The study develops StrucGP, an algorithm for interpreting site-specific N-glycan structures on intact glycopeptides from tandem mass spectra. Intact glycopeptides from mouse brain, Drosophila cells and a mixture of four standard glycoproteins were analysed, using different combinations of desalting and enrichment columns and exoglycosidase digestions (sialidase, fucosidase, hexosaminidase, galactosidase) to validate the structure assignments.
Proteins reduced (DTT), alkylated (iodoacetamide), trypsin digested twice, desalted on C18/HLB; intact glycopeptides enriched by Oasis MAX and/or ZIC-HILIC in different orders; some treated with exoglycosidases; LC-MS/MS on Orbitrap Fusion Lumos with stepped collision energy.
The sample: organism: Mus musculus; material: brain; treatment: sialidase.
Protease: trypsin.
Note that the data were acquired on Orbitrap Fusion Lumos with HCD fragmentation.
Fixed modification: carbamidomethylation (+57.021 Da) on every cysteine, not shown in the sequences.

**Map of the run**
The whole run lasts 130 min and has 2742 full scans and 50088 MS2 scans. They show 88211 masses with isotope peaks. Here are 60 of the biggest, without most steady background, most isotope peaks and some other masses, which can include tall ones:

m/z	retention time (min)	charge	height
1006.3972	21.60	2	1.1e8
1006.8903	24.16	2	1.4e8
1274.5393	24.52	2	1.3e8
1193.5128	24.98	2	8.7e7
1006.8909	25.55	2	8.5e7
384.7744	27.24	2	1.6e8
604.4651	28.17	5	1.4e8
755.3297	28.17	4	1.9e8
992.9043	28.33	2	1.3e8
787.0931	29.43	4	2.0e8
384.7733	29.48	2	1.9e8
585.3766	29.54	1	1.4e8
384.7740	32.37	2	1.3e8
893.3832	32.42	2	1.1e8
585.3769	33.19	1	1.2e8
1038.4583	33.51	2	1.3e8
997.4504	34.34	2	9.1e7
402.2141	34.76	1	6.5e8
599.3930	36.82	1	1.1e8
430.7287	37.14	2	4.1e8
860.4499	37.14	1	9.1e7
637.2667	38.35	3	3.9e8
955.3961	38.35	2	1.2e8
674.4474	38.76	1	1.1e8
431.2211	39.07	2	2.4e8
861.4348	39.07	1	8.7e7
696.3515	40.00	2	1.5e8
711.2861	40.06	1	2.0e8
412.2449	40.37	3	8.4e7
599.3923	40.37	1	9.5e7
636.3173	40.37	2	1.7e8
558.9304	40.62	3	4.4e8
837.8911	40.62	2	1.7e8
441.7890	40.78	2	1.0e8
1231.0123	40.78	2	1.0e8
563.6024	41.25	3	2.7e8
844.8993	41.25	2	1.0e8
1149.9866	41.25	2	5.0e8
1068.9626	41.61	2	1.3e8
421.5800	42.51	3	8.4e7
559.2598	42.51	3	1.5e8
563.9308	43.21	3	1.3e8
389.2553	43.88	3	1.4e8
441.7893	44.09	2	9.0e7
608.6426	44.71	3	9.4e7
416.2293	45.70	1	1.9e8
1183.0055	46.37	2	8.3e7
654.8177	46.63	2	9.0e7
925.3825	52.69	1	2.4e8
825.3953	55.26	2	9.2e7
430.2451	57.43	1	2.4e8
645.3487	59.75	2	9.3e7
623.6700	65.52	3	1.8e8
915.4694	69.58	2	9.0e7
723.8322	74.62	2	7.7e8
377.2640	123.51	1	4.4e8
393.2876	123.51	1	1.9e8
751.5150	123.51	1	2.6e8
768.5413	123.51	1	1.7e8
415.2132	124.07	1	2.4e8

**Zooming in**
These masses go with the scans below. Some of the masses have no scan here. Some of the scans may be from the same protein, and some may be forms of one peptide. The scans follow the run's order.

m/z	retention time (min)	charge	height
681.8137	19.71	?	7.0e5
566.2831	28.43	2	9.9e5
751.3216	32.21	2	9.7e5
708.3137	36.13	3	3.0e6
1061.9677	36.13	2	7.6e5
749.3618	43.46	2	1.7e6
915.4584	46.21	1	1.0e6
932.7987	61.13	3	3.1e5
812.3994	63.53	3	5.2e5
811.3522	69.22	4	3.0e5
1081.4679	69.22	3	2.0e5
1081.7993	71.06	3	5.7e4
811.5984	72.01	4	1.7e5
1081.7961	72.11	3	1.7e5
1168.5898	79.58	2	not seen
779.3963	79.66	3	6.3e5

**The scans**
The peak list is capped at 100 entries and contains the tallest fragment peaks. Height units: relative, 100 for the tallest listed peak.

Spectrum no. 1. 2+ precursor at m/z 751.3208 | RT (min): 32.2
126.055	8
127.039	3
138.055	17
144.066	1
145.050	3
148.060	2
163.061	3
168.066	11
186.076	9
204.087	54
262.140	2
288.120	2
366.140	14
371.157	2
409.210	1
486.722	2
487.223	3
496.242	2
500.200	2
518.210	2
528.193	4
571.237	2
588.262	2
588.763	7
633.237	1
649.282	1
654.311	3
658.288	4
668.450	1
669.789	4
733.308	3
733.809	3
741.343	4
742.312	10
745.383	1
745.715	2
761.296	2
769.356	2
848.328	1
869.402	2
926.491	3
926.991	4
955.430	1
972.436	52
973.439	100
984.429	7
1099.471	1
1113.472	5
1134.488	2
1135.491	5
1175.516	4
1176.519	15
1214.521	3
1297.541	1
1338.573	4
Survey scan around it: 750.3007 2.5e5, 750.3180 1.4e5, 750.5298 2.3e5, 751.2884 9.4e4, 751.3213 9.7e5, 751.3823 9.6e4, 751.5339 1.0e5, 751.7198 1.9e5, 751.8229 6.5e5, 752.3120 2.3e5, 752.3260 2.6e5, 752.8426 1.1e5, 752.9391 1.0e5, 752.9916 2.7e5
Proposed peptides:
1. ADTTEDQSGTSFDK 90%
Peaks accounted for: y(2) 262.140, y(3) 409.210, y(4) 496.242, y(6) 654.311, y(7) 741.343, y(8) 869.402, y(9) 984.429, y(10) 1113.472, y(11) 1214.521, y(12)++ 658.288, b(3) 288.120, b(5) 518.210, b(6) 633.237, b(7) 761.296, b(8) 848.328, y(12)-H2O++ 649.282, b(4)-H2O 371.157, b(5)-H2O 500.200, precursor-H2O++ 742.312

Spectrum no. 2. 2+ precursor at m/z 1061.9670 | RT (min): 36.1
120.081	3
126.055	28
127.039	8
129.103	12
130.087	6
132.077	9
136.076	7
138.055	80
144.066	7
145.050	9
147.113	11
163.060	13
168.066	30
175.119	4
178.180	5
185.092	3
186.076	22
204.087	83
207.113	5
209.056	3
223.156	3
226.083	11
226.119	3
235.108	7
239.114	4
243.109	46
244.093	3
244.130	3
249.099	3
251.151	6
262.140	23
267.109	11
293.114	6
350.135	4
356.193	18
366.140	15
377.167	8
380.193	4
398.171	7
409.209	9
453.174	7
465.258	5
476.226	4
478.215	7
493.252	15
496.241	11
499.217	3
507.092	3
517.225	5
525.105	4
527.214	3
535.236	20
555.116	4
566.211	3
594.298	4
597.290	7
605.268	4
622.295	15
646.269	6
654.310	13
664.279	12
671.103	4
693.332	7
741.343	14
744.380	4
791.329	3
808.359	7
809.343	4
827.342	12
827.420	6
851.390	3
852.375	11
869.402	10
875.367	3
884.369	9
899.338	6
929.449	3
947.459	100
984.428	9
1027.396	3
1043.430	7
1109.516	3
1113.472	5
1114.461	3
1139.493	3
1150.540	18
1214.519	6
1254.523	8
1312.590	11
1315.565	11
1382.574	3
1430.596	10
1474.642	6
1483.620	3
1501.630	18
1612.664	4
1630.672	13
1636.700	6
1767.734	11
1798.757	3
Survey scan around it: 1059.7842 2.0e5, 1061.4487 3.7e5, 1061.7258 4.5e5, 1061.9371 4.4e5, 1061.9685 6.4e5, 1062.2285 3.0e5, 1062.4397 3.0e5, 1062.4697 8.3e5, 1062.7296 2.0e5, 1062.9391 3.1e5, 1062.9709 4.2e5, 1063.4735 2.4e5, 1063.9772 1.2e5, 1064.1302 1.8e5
Against scan 1, the neutral mass is about 621.29 Da heavier. The peaks in common include that scan's y(3), y(4), y(6), y(7), y(8), y(9), y(10) and y(11). Moved by the same mass: that scan's b(5) to 1139.493 (b(10) here), b(6) to 1254.523 (b(11) here), b(7) to 1382.574 (b(12) here).
Proposed peptides:
1. NQIHEADTTEDQSGTSFDK 99%
Peaks accounted for: y(1) 147.113, y(2) 262.140, y(3) 409.209, y(4) 496.241, y(5) 597.290, y(6) 654.310, y(7) 741.343, y(8) 869.402, y(9) 984.428, y(10) 1113.472, y(11) 1214.519, y(12) 1315.565, y(13) 1430.596, y(14) 1501.630, y(15) 1630.672, y(16) 1767.734, y(16)++ 884.369, b(2) 243.109, b(3) 356.193, b(4) 493.252, b(5) 622.295, b(6) 693.332, b(7) 808.359, b(10) 1139.493, b(11) 1254.523, b(12) 1382.574, y(1)-H2O 129.103, y(1)-NH3 130.087, y(2)-H2O 244.130, y(8)-H2O 851.390, y(8)-NH3 852.375, y(14)-H2O 1483.620, y(15)-H2O 1612.664, y(16)-H2O++ 875.367, b(2)-NH3 226.083, b(4)-NH3 476.226, b(5)-NH3 605.268, b(7)-NH3 791.329, a(4) 465.258, a(5) 594.298, int(SFD) 350.135, int(IHE) 380.193, int(HEAD) 453.174, imm. F 120.081

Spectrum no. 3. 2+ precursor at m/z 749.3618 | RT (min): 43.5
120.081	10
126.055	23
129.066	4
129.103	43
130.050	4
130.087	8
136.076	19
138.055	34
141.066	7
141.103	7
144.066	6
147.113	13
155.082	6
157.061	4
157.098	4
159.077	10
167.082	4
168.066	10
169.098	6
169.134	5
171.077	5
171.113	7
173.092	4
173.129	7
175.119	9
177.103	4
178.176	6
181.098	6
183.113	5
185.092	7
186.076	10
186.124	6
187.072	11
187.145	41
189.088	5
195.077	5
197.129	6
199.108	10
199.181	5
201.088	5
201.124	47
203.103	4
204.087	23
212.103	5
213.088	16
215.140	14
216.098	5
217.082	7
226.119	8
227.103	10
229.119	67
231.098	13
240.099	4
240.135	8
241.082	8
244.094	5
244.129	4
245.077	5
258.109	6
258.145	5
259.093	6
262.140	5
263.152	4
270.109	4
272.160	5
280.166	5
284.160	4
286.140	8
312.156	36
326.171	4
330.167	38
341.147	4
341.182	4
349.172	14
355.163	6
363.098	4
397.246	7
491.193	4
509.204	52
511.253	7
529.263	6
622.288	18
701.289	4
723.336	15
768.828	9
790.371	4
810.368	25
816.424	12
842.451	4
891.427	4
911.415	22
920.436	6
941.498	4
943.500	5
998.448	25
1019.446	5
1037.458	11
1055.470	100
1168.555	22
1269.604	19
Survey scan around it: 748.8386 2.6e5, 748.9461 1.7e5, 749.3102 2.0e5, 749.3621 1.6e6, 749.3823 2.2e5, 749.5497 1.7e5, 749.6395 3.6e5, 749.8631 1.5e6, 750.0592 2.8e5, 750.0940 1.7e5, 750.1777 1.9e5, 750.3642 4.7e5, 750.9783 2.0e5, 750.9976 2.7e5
Proposed peptides:
1. VETLGSTSTICSDK 99%
Peaks accounted for: y(1) 147.113, y(2) 262.140, y(3) 349.172, y(4) 509.204, y(5) 622.288, y(6) 723.336, y(7) 810.368, y(8) 911.415, y(9) 998.448, y(10) 1055.470, y(11) 1168.555, y(12) 1269.604, b(2) 229.119, b(3) 330.167, y(1)-H2O 129.103, y(1)-NH3 130.087, y(2)-H2O 244.129, y(4)-H2O 491.193, y(10)-H2O 1037.458, b(3)-H2O 312.156, a(2) 201.124, int(ST-H2O) 171.077, int(LG) 171.113, int(TL-CO) 187.145, int(ST) 189.088, int(TL-H2O) 197.129, int(ET-CO) 203.103, int(ET-H2O) 213.088, int(TL) 215.140, int(ET) 231.098, int(LGS-H2O) 240.135, int(LGS) 258.145, int(TLG) 272.160, int(CSD) 363.098

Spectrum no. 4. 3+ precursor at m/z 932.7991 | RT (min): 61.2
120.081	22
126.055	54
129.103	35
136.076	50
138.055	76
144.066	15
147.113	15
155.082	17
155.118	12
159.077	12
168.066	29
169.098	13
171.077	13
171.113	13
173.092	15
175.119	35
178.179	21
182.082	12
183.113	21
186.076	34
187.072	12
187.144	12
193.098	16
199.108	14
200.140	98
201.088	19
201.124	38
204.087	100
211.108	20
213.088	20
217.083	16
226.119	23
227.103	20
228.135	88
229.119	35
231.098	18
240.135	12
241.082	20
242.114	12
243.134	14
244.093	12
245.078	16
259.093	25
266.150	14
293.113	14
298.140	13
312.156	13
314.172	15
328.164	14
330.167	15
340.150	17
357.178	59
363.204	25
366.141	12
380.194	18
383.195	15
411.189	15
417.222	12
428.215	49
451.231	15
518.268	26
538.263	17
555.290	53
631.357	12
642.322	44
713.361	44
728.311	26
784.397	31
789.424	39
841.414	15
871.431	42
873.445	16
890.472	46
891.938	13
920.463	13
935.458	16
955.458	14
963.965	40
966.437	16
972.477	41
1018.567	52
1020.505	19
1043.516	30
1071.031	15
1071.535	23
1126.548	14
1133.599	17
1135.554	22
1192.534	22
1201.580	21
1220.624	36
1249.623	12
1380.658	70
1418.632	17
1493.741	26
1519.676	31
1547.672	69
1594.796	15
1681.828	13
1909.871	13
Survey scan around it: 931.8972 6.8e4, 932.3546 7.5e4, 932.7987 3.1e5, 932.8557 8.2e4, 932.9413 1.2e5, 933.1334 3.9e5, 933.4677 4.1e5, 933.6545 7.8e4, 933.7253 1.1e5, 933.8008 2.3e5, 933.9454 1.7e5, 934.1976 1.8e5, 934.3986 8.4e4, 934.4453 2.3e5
Proposed peptides:
1. NLEAVETLGSTSTICSDKTGTLTQNR 99%
Peaks accounted for: y(1) 175.119, y(3) 417.222, y(4) 518.268, y(5) 631.357, y(7) 789.424, y(8) 890.472, y(9) 1018.567, y(10) 1133.599, y(11) 1220.624, y(12) 1380.658, y(13) 1493.741, y(14) 1594.796, y(15) 1681.828, y(15)++ 841.414, y(16)++ 891.938, y(17)++ 935.458, y(18)++ 963.965, y(19)++ 1020.505, y(20)++ 1071.031, y(21)++ 1135.554, b(2) 228.135, b(3) 357.178, b(4) 428.215, y(8)-NH3 873.445, y(18)-NH3++ 955.458, y(21)-H2O++ 1126.548, b(2)-NH3 211.108, b(3)-NH3 340.150, b(4)-NH3 411.189, a(2) 200.140, int(VET-H2O) 312.156, int(LEA) 314.172, int(VET) 330.167, y(20)++ isotope 1071.535

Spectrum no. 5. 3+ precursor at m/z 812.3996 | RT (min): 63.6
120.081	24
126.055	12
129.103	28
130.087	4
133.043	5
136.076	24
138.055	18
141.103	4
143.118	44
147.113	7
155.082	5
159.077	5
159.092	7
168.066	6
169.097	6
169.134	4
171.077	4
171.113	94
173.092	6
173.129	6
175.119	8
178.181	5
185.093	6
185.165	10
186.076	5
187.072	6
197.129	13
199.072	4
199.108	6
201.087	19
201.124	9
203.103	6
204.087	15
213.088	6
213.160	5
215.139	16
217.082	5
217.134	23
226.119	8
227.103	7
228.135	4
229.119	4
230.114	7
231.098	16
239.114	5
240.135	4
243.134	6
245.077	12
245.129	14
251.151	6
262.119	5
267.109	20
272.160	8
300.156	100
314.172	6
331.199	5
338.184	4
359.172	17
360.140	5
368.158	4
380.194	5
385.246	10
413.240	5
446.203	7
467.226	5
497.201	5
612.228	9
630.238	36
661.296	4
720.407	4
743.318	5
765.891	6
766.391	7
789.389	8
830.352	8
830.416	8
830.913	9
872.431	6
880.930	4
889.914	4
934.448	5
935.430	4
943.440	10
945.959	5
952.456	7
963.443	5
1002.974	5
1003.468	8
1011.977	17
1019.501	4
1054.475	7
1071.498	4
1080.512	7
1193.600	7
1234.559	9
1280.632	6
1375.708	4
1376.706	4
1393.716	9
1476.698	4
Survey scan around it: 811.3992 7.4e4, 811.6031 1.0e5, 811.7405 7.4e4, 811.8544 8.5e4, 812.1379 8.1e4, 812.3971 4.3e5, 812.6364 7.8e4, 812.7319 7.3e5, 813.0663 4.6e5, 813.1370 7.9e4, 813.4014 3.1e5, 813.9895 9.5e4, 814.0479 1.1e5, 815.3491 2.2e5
Proposed peptides:
1. VAEIPFNSTNKYQLSIHETED 99%
Peaks accounted for: y(5) 630.238, y(6) 743.318, y(7) 830.352, y(8) 943.440, y(9) 1071.498, y(10) 1234.559, y(12) 1476.698, y(15)++ 889.914, y(16)++ 963.443, y(17)++ 1011.977, b(2) 171.113, b(3) 300.156, b(4) 413.240, y(2)-H2O 245.077, y(5)-H2O 612.228, y(9)-NH3 1054.475, y(17)-H2O++ 1002.974, y(17)-NH3++ 1003.468, a(2) 143.118, a(3) 272.160, a(4) 385.246, int(AE-CO) 173.092, int(LS-CO) 173.129, int(AE) 201.087, int(LS) 201.124, int(ET-CO) 203.103, int(ET-H2O) 213.088, int(EI-CO) 215.139, int(PF-CO) 217.134, int(ET) 231.098, int(HE-CO) 239.114, int(EI) 243.134, int(PF) 245.129, int(IH) 251.151, int(FN) 262.119, int(HE) 267.109, int(AEI) 314.172, int(SIH) 338.184, int(PFN) 359.172, int(ETE) 360.140, int(HET) 368.158, int(IHE) 380.194, int(PFNS) 446.203, int(SIHE) 467.226, int(HETE) 497.201, int(PFNSTN) 661.296, imm. F 120.081, imm. Y 136.076

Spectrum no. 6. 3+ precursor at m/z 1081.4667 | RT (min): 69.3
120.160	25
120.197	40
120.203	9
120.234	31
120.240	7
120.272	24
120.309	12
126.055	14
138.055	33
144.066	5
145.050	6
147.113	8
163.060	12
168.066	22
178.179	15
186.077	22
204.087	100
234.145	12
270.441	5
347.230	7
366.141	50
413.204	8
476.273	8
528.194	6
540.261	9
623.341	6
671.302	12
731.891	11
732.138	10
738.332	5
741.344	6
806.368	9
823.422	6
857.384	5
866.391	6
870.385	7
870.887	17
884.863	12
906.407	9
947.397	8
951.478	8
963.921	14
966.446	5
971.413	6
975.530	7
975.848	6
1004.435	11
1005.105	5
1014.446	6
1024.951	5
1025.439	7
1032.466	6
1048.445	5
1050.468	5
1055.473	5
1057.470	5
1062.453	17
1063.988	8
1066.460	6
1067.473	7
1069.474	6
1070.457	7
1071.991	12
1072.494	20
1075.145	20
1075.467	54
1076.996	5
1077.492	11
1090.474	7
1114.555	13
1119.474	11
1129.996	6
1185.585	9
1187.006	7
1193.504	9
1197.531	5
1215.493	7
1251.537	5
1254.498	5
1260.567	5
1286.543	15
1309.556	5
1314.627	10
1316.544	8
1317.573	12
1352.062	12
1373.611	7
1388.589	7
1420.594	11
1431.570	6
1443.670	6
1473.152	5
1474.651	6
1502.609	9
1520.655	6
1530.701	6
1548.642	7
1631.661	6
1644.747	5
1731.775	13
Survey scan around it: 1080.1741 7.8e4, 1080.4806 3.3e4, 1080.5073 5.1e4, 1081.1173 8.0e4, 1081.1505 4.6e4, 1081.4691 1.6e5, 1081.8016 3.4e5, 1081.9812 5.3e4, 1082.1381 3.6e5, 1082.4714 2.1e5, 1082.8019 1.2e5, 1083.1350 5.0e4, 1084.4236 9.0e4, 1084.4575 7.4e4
Proposed peptides:
1. MTVAHMWFDNQIHEADTTEDQ[Deamidated]SGTSFDK 98%
Peaks accounted for: y(1) 147.113, y(7) 741.344, y(8) 870.385, y(11) 1215.493, y(12) 1316.544, y(13) 1431.570, y(14) 1502.609, y(15) 1631.661, y(16)++ 884.863, y(19)++ 1062.453, y(21)++ 1193.504, y(22)++ 1286.543, y(23)++ 1352.062, y(24)++ 1420.594, b(5) 540.261, b(6) 671.302, b(7) 857.384, b(9) 1119.474, b(12) 1474.651, b(13)++ 806.368, b(14)++ 870.887, b(15)++ 906.407, b(16)++ 963.921, b(17)++ 1014.446, b(20)++ 1187.006, b(21)++ 1251.537, b(27)++ 1548.642, precursor-H2O+++ 1075.467

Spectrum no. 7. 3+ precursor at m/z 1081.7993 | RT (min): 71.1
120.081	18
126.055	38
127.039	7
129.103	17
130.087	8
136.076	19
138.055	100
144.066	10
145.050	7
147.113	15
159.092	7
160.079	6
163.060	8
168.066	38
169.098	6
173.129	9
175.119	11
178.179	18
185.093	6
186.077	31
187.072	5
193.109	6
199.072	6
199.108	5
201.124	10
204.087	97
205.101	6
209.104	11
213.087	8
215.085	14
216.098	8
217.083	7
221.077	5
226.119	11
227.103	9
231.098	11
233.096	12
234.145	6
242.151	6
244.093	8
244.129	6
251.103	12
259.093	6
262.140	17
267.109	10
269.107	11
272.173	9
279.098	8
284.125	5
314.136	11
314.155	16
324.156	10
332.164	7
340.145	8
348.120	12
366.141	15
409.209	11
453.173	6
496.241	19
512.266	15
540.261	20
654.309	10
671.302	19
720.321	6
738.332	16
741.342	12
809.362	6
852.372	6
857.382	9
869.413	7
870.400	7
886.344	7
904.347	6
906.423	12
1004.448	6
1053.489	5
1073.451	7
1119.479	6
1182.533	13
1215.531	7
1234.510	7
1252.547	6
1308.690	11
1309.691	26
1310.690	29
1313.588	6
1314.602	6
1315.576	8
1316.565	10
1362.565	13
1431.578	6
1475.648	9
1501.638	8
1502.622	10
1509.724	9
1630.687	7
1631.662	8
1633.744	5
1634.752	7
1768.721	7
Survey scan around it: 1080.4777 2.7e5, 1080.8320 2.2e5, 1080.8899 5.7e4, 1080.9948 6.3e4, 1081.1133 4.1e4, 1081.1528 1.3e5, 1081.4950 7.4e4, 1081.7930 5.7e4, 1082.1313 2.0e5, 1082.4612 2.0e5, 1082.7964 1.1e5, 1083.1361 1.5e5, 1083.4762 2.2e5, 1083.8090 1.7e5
Proposed peptides:
1. MTVAHMWFDN[Deamidated]QIHEADTTEDQSGTSFDK isolated at M+1 60%
2. MTVAHMWFDN[Deamidated]QIHEADTTEDQ[Deamidated]SGTSFDK 25%
3. anything else 15%
The extra dalton could be deamidation or an isotope peak.
Peaks accounted for, taking the likeliest candidate: y(1) 147.113, y(2) 262.140, y(3) 409.209, y(4) 496.241, y(6) 654.309, y(7) 741.342, y(12) 1315.576, y(14) 1501.638, y(15) 1630.687, b(2) 233.096, b(3) 332.164, b(5) 540.261, b(6) 671.302, b(7) 857.382, b(8) 1004.448, b(9) 1119.479, b(10) 1234.510, b(11) 1362.565, b(12) 1475.648, b(12)++ 738.332, y(1)-H2O 129.103, y(1)-NH3 130.087, y(2)-H2O 244.129, y(8)-NH3 852.372, b(2)-H2O 215.085, b(3)-H2O 314.155, a(2) 205.101, a(5) 512.266, int(AHM) 340.145, int(HEAD) 453.173, imm. F 120.081, imm. W 159.092

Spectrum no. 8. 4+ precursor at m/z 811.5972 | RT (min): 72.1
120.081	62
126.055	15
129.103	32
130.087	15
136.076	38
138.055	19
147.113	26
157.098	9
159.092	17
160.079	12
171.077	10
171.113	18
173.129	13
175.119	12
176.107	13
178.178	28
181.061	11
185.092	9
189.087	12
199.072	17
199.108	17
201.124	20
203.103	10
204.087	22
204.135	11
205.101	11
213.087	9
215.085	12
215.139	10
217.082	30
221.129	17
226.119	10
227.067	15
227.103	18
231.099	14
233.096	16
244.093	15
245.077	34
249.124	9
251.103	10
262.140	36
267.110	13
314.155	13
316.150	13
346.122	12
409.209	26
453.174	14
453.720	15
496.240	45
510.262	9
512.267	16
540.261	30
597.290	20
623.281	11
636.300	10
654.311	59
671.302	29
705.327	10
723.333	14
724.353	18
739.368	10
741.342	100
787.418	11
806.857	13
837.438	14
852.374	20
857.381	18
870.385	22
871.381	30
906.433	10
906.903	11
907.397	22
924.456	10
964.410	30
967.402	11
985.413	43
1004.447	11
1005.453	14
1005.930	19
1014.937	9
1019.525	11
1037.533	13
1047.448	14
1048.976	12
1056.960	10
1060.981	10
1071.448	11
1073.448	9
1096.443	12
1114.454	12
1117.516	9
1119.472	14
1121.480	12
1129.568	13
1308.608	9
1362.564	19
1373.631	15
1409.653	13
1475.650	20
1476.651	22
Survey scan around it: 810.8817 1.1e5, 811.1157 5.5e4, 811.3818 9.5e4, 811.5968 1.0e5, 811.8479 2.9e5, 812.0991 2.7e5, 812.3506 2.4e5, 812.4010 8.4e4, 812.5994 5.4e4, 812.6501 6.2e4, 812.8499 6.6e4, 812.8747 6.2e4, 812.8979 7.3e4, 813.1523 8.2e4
Compared with scan 6, this peptide measures about 0.98 Da heavier. The peaks in common include that scan's b(5), b(6), b(7), b(9), y(1), y(7) and y(8). Shifted by that mass, divided by the ion's charge: that scan's b(12) to 1475.650, b(13)++ to 806.857, b(14)++ to 871.381, b(15)++ to 906.903, b(16)++ to 964.410.
Proposed peptides:
1. MTVAHMWFDNQ[Deamidated]IHEADTTEDQ[Deamidated]SGTSFDK 85%
2. MTVAHMWFDN[Deamidated]QIHEADTTEDQ[Deamidated]SGTSFDK 10%
The doubt is over which residue is modified.
Peaks accounted for, taking the likeliest candidate: y(1) 147.113, y(2) 262.140, y(3) 409.209, y(4) 496.240, y(5) 597.290, y(6) 654.311, y(7) 741.342, y(8) 870.385, y(9) 985.413, y(10) 1114.454, y(18)++ 1005.930, b(2) 233.096, b(5) 540.261, b(6) 671.302, b(7) 857.381, b(8) 1004.447, b(9) 1119.472, b(11) 1362.564, b(12) 1475.650, b(13)++ 806.857, b(14)++ 871.381, b(15)++ 906.903, b(16)++ 964.410, b(17)++ 1014.937, y(1)-H2O 129.103, y(1)-NH3 130.087, y(6)-H2O 636.300, y(7)-H2O 723.333, y(8)-H2O 852.374, y(9)-H2O 967.402, y(10)-H2O 1096.443, b(2)-H2O 215.085, b(3)-H2O 314.155, a(2) 205.101, a(5) 512.267, int(TS-H2O) 171.077, int(VA) 171.113, int(TV-CO) 173.129, int(TT-H2O) 185.092, int(TS) 189.087, int(DT-H2O) 199.072, int(TV) 201.124, int(TT) 203.103, int(TE-H2O) 213.087, int(DT) 217.082, int(ED-H2O) 227.067, int(TE) 231.099, int(NQ[Deamidated]) 244.093, int(ED) 245.077, int(HE) 267.110, int(TED) 346.122, int(HEAD) 453.174, imm. F 120.081, imm. W 159.092, b(15)++ isotope 907.397, b(8) isotope 1005.453, b(12) isotope 1476.651

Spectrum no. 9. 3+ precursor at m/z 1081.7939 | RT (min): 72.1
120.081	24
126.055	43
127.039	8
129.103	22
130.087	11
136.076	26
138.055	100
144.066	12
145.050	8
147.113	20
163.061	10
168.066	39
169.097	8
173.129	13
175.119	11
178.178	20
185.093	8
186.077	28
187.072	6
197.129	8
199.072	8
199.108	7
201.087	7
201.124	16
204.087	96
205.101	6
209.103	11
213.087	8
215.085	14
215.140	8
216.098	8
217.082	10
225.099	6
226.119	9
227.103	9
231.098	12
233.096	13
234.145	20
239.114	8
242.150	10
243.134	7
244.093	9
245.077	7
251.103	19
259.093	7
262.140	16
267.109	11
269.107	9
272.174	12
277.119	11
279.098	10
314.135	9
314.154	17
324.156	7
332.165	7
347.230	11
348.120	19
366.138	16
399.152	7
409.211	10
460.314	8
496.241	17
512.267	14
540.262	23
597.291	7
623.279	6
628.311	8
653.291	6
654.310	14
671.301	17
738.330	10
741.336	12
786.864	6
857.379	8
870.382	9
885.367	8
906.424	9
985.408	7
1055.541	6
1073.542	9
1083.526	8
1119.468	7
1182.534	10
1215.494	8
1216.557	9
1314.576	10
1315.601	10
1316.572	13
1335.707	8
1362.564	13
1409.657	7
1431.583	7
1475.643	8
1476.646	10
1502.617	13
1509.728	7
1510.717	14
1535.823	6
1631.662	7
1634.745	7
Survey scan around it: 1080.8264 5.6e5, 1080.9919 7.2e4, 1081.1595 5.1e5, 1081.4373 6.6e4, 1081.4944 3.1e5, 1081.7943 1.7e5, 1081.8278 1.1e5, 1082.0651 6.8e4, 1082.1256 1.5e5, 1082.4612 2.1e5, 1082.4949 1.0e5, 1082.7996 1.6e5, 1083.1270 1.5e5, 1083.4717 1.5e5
Same neutral mass as scan 8, in a different charge state and at about the same time. Recurring here: scan 8's y(2), y(3), y(4), y(5), y(6), y(7), y(8) and y(9).
Proposed peptides:
1. MTVAHMWFDNQ[Deamidated]IHEADTTEDQ[Deamidated]SGTSFDK 60%
2. MTVAHMWFDN[Deamidated]QIHEADTTEDQ[Deamidated]SGTSFDK 35%
The doubt is over which residue is modified.
Peaks accounted for, taking the likeliest candidate: y(1) 147.113, y(2) 262.140, y(3) 409.211, y(4) 496.241, y(5) 597.291, y(6) 654.310, y(7) 741.336, y(8) 870.382, y(9) 985.408, y(11) 1215.494, y(12) 1316.572, y(13) 1431.583, y(14) 1502.617, y(15) 1631.662, b(2) 233.096, b(3) 332.165, b(5) 540.262, b(6) 671.301, b(7) 857.379, b(9) 1119.468, b(11) 1362.564, b(12) 1475.643, b(12)++ 738.330, y(1)-H2O 129.103, y(1)-NH3 130.087, b(2)-H2O 215.085, b(3)-H2O 314.154, b(6)-H2O 653.291, a(2) 205.101, a(5) 512.267, imm. F 120.081, b(12) isotope 1476.646

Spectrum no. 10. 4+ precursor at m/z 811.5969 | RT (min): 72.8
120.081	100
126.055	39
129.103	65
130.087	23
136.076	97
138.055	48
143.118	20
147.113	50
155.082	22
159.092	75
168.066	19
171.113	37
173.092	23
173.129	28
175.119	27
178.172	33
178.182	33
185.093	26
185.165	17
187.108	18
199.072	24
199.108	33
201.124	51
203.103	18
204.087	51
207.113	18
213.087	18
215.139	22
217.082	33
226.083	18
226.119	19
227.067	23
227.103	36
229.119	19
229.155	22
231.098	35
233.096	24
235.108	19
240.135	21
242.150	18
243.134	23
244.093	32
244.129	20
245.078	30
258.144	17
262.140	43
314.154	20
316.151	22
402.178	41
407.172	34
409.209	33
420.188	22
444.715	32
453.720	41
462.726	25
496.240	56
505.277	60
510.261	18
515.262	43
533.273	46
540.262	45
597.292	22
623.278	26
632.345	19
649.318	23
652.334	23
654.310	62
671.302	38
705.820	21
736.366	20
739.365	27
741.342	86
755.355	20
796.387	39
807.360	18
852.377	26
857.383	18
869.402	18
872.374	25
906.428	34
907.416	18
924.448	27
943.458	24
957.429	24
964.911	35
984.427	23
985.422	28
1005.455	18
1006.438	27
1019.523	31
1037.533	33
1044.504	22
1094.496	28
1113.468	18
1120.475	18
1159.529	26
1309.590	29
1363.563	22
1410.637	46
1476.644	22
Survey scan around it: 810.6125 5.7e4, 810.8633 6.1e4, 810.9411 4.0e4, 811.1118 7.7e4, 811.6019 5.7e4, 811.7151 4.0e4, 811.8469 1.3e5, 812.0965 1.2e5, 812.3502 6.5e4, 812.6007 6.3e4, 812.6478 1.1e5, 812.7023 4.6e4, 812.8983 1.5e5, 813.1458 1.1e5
The same precursor as scan 8. A modification may sit on another residue here, which would move the fragments between the two sites. Shared peaks include scan 8's b(7), y(1), y(2), y(3), y(4), y(5), y(6) and y(7).
Proposed peptides:
1. MTVAHMWFDN[Deamidated]Q[Deamidated]IHEADTTEDQSGTSFDK 90%
Peaks accounted for: y(1) 147.113, y(2) 262.140, y(3) 409.209, y(4) 496.240, y(5) 597.292, y(6) 654.310, y(7) 741.342, y(8) 869.402, y(9) 984.427, y(10) 1113.468, y(20)++ 1120.475, b(2) 233.096, b(5) 540.262, b(6) 671.302, b(7) 857.383, b(11) 1363.563, b(12) 1476.644, b(13)++ 807.360, b(16)++ 964.911, y(1)-H2O 129.103, y(1)-NH3 130.087, y(2)-H2O 244.129, y(8)-NH3 852.377, b(3)-H2O 314.154, b(7)-H2O++ 420.188, imm. F 120.081, imm. W 159.092, y(9) isotope 985.422

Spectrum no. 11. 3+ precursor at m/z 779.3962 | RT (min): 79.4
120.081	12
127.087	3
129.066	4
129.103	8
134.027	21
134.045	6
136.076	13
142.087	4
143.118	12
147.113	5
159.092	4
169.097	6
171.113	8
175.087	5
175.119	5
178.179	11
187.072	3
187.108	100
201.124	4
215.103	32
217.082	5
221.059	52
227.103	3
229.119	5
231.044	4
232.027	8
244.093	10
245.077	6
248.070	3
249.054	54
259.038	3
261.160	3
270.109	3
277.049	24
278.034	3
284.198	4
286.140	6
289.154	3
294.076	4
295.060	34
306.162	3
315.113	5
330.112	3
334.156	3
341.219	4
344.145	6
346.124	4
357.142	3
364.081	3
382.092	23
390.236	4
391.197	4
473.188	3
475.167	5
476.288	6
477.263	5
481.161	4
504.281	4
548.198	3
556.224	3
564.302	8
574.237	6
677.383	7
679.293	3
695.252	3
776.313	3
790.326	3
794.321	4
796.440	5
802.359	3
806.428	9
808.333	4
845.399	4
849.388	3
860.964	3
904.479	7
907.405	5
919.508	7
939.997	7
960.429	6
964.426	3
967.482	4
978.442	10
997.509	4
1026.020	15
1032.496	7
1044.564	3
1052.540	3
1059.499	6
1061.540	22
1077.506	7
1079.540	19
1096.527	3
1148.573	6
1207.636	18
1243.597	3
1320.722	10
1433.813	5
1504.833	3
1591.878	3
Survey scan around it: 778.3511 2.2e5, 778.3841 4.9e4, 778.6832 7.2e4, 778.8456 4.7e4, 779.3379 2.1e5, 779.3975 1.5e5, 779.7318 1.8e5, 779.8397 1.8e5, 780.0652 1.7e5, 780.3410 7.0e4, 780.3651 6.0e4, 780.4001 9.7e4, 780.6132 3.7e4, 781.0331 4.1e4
Proposed peptides:
1. DVAGDASESALLKCIELSSGSVK 99%
Peaks accounted for: y(1) 147.113, y(4) 390.236, y(5) 477.263, y(6) 564.302, y(7) 677.383, y(8) 806.428, y(9) 919.508, y(10) 1079.540, y(11) 1207.636, y(12) 1320.722, y(13) 1433.813, y(14) 1504.833, y(15) 1591.878, y(15)++ 796.440, y(16)++ 860.964, y(17)++ 904.479, y(18)++ 939.997, y(19)++ 997.509, y(20)++ 1026.020, y(21)++ 1061.540, b(2) 215.103, b(3) 286.140, y(1)-H2O 129.103, y(21)-H2O++ 1052.540, a(2) 187.108, int(AGD) 244.093

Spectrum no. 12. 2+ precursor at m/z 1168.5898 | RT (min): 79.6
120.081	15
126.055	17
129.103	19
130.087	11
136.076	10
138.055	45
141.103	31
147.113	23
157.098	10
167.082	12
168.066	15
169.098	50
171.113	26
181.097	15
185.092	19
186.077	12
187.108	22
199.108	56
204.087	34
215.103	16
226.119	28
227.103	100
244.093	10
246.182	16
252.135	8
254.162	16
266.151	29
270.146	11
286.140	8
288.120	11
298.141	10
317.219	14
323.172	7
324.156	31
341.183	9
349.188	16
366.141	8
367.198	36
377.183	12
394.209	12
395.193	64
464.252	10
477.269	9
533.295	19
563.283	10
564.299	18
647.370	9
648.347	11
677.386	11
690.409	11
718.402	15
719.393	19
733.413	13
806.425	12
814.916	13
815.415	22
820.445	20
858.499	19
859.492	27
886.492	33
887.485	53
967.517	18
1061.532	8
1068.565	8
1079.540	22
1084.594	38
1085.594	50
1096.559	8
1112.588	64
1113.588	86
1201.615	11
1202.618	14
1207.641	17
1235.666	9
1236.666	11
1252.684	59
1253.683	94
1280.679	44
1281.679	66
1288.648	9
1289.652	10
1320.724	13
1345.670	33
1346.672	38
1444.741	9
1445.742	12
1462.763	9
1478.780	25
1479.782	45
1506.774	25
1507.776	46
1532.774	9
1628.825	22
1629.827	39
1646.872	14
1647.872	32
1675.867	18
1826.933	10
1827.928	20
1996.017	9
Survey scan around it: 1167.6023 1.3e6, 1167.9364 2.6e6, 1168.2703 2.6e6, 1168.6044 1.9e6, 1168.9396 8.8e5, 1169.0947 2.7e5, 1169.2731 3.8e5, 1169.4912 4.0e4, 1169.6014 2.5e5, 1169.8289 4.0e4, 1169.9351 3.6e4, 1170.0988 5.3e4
The same neutral mass as scan 11, at another charge and at about the same time. Shared peaks include that scan's y(5), y(6), y(7), y(8), y(10), y(11), y(12) and y(21)++.
Proposed peptides:
1. DVAGDASESALLKCIELSSGSVK 90%
Peaks accounted for: y(1) 147.113, y(2) 246.182, y(5) 477.269, y(6) 564.299, y(7) 677.386, y(8) 806.425, y(10) 1079.540, y(11) 1207.641, y(12) 1320.724, y(21)++ 1061.532, b(2) 215.103, b(3) 286.140, y(1)-H2O 129.103, y(1)-NH3 130.087, a(2) 187.108

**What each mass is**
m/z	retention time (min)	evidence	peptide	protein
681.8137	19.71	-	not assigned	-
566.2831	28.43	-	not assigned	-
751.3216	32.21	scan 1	ADTTEDQSGTSFDK	Atp1a3
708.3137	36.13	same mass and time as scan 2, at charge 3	NQIHEADTTEDQSGTSFDK	Atp1a3
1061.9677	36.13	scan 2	NQIHEADTTEDQSGTSFDK	Atp1a3
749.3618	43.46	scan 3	VETLGSTSTICSDK	Atp1a3 (or a close relative)
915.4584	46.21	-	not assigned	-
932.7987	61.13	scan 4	NLEAVETLGSTSTICSDKTGTLTQNR	Atp1a3 (or a close relative)
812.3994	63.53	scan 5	VAEIPFNSTNKYQLSIHETED	Atp1a3
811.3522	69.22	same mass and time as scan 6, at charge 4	MTVAHMWFDNQIHEADTTEDQ[Deamidated]SGTSFDK	Atp1a3
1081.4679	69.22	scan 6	MTVAHMWFDNQIHEADTTEDQ[Deamidated]SGTSFDK	Atp1a3
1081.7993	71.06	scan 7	MTVAHMWFDN[Deamidated]QIHEADTTEDQSGTSFDK isolated at M+1 (uncertain)	Atp1a3
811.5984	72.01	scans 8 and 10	MTVAHMWFDN[Deamidated]Q[Deamidated]IHEADTTEDQSGTSFDK	Atp1a3
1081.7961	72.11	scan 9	MTVAHMWFDNQ[Deamidated]IHEADTTEDQ[Deamidated]SGTSFDK (site uncertain)	Atp1a3
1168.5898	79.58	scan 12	DVAGDASESALLKCIELSSGSVK	Atp1a3
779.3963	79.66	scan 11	DVAGDASESALLKCIELSSGSVK	Atp1a3

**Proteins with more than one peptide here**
- Scans 1, 2, 3, 4, 5, 6, 7, 8, 9, 10, 11 and 12: 7 peptides of Sodium/potassium-transporting ATPase subunit alpha-3 (Atp1a3, Q6PIC6). These scans cover residues 350-403, 436-458 and 467-487 of its 1013 residues. 2 of the peptides could also come from a close relative.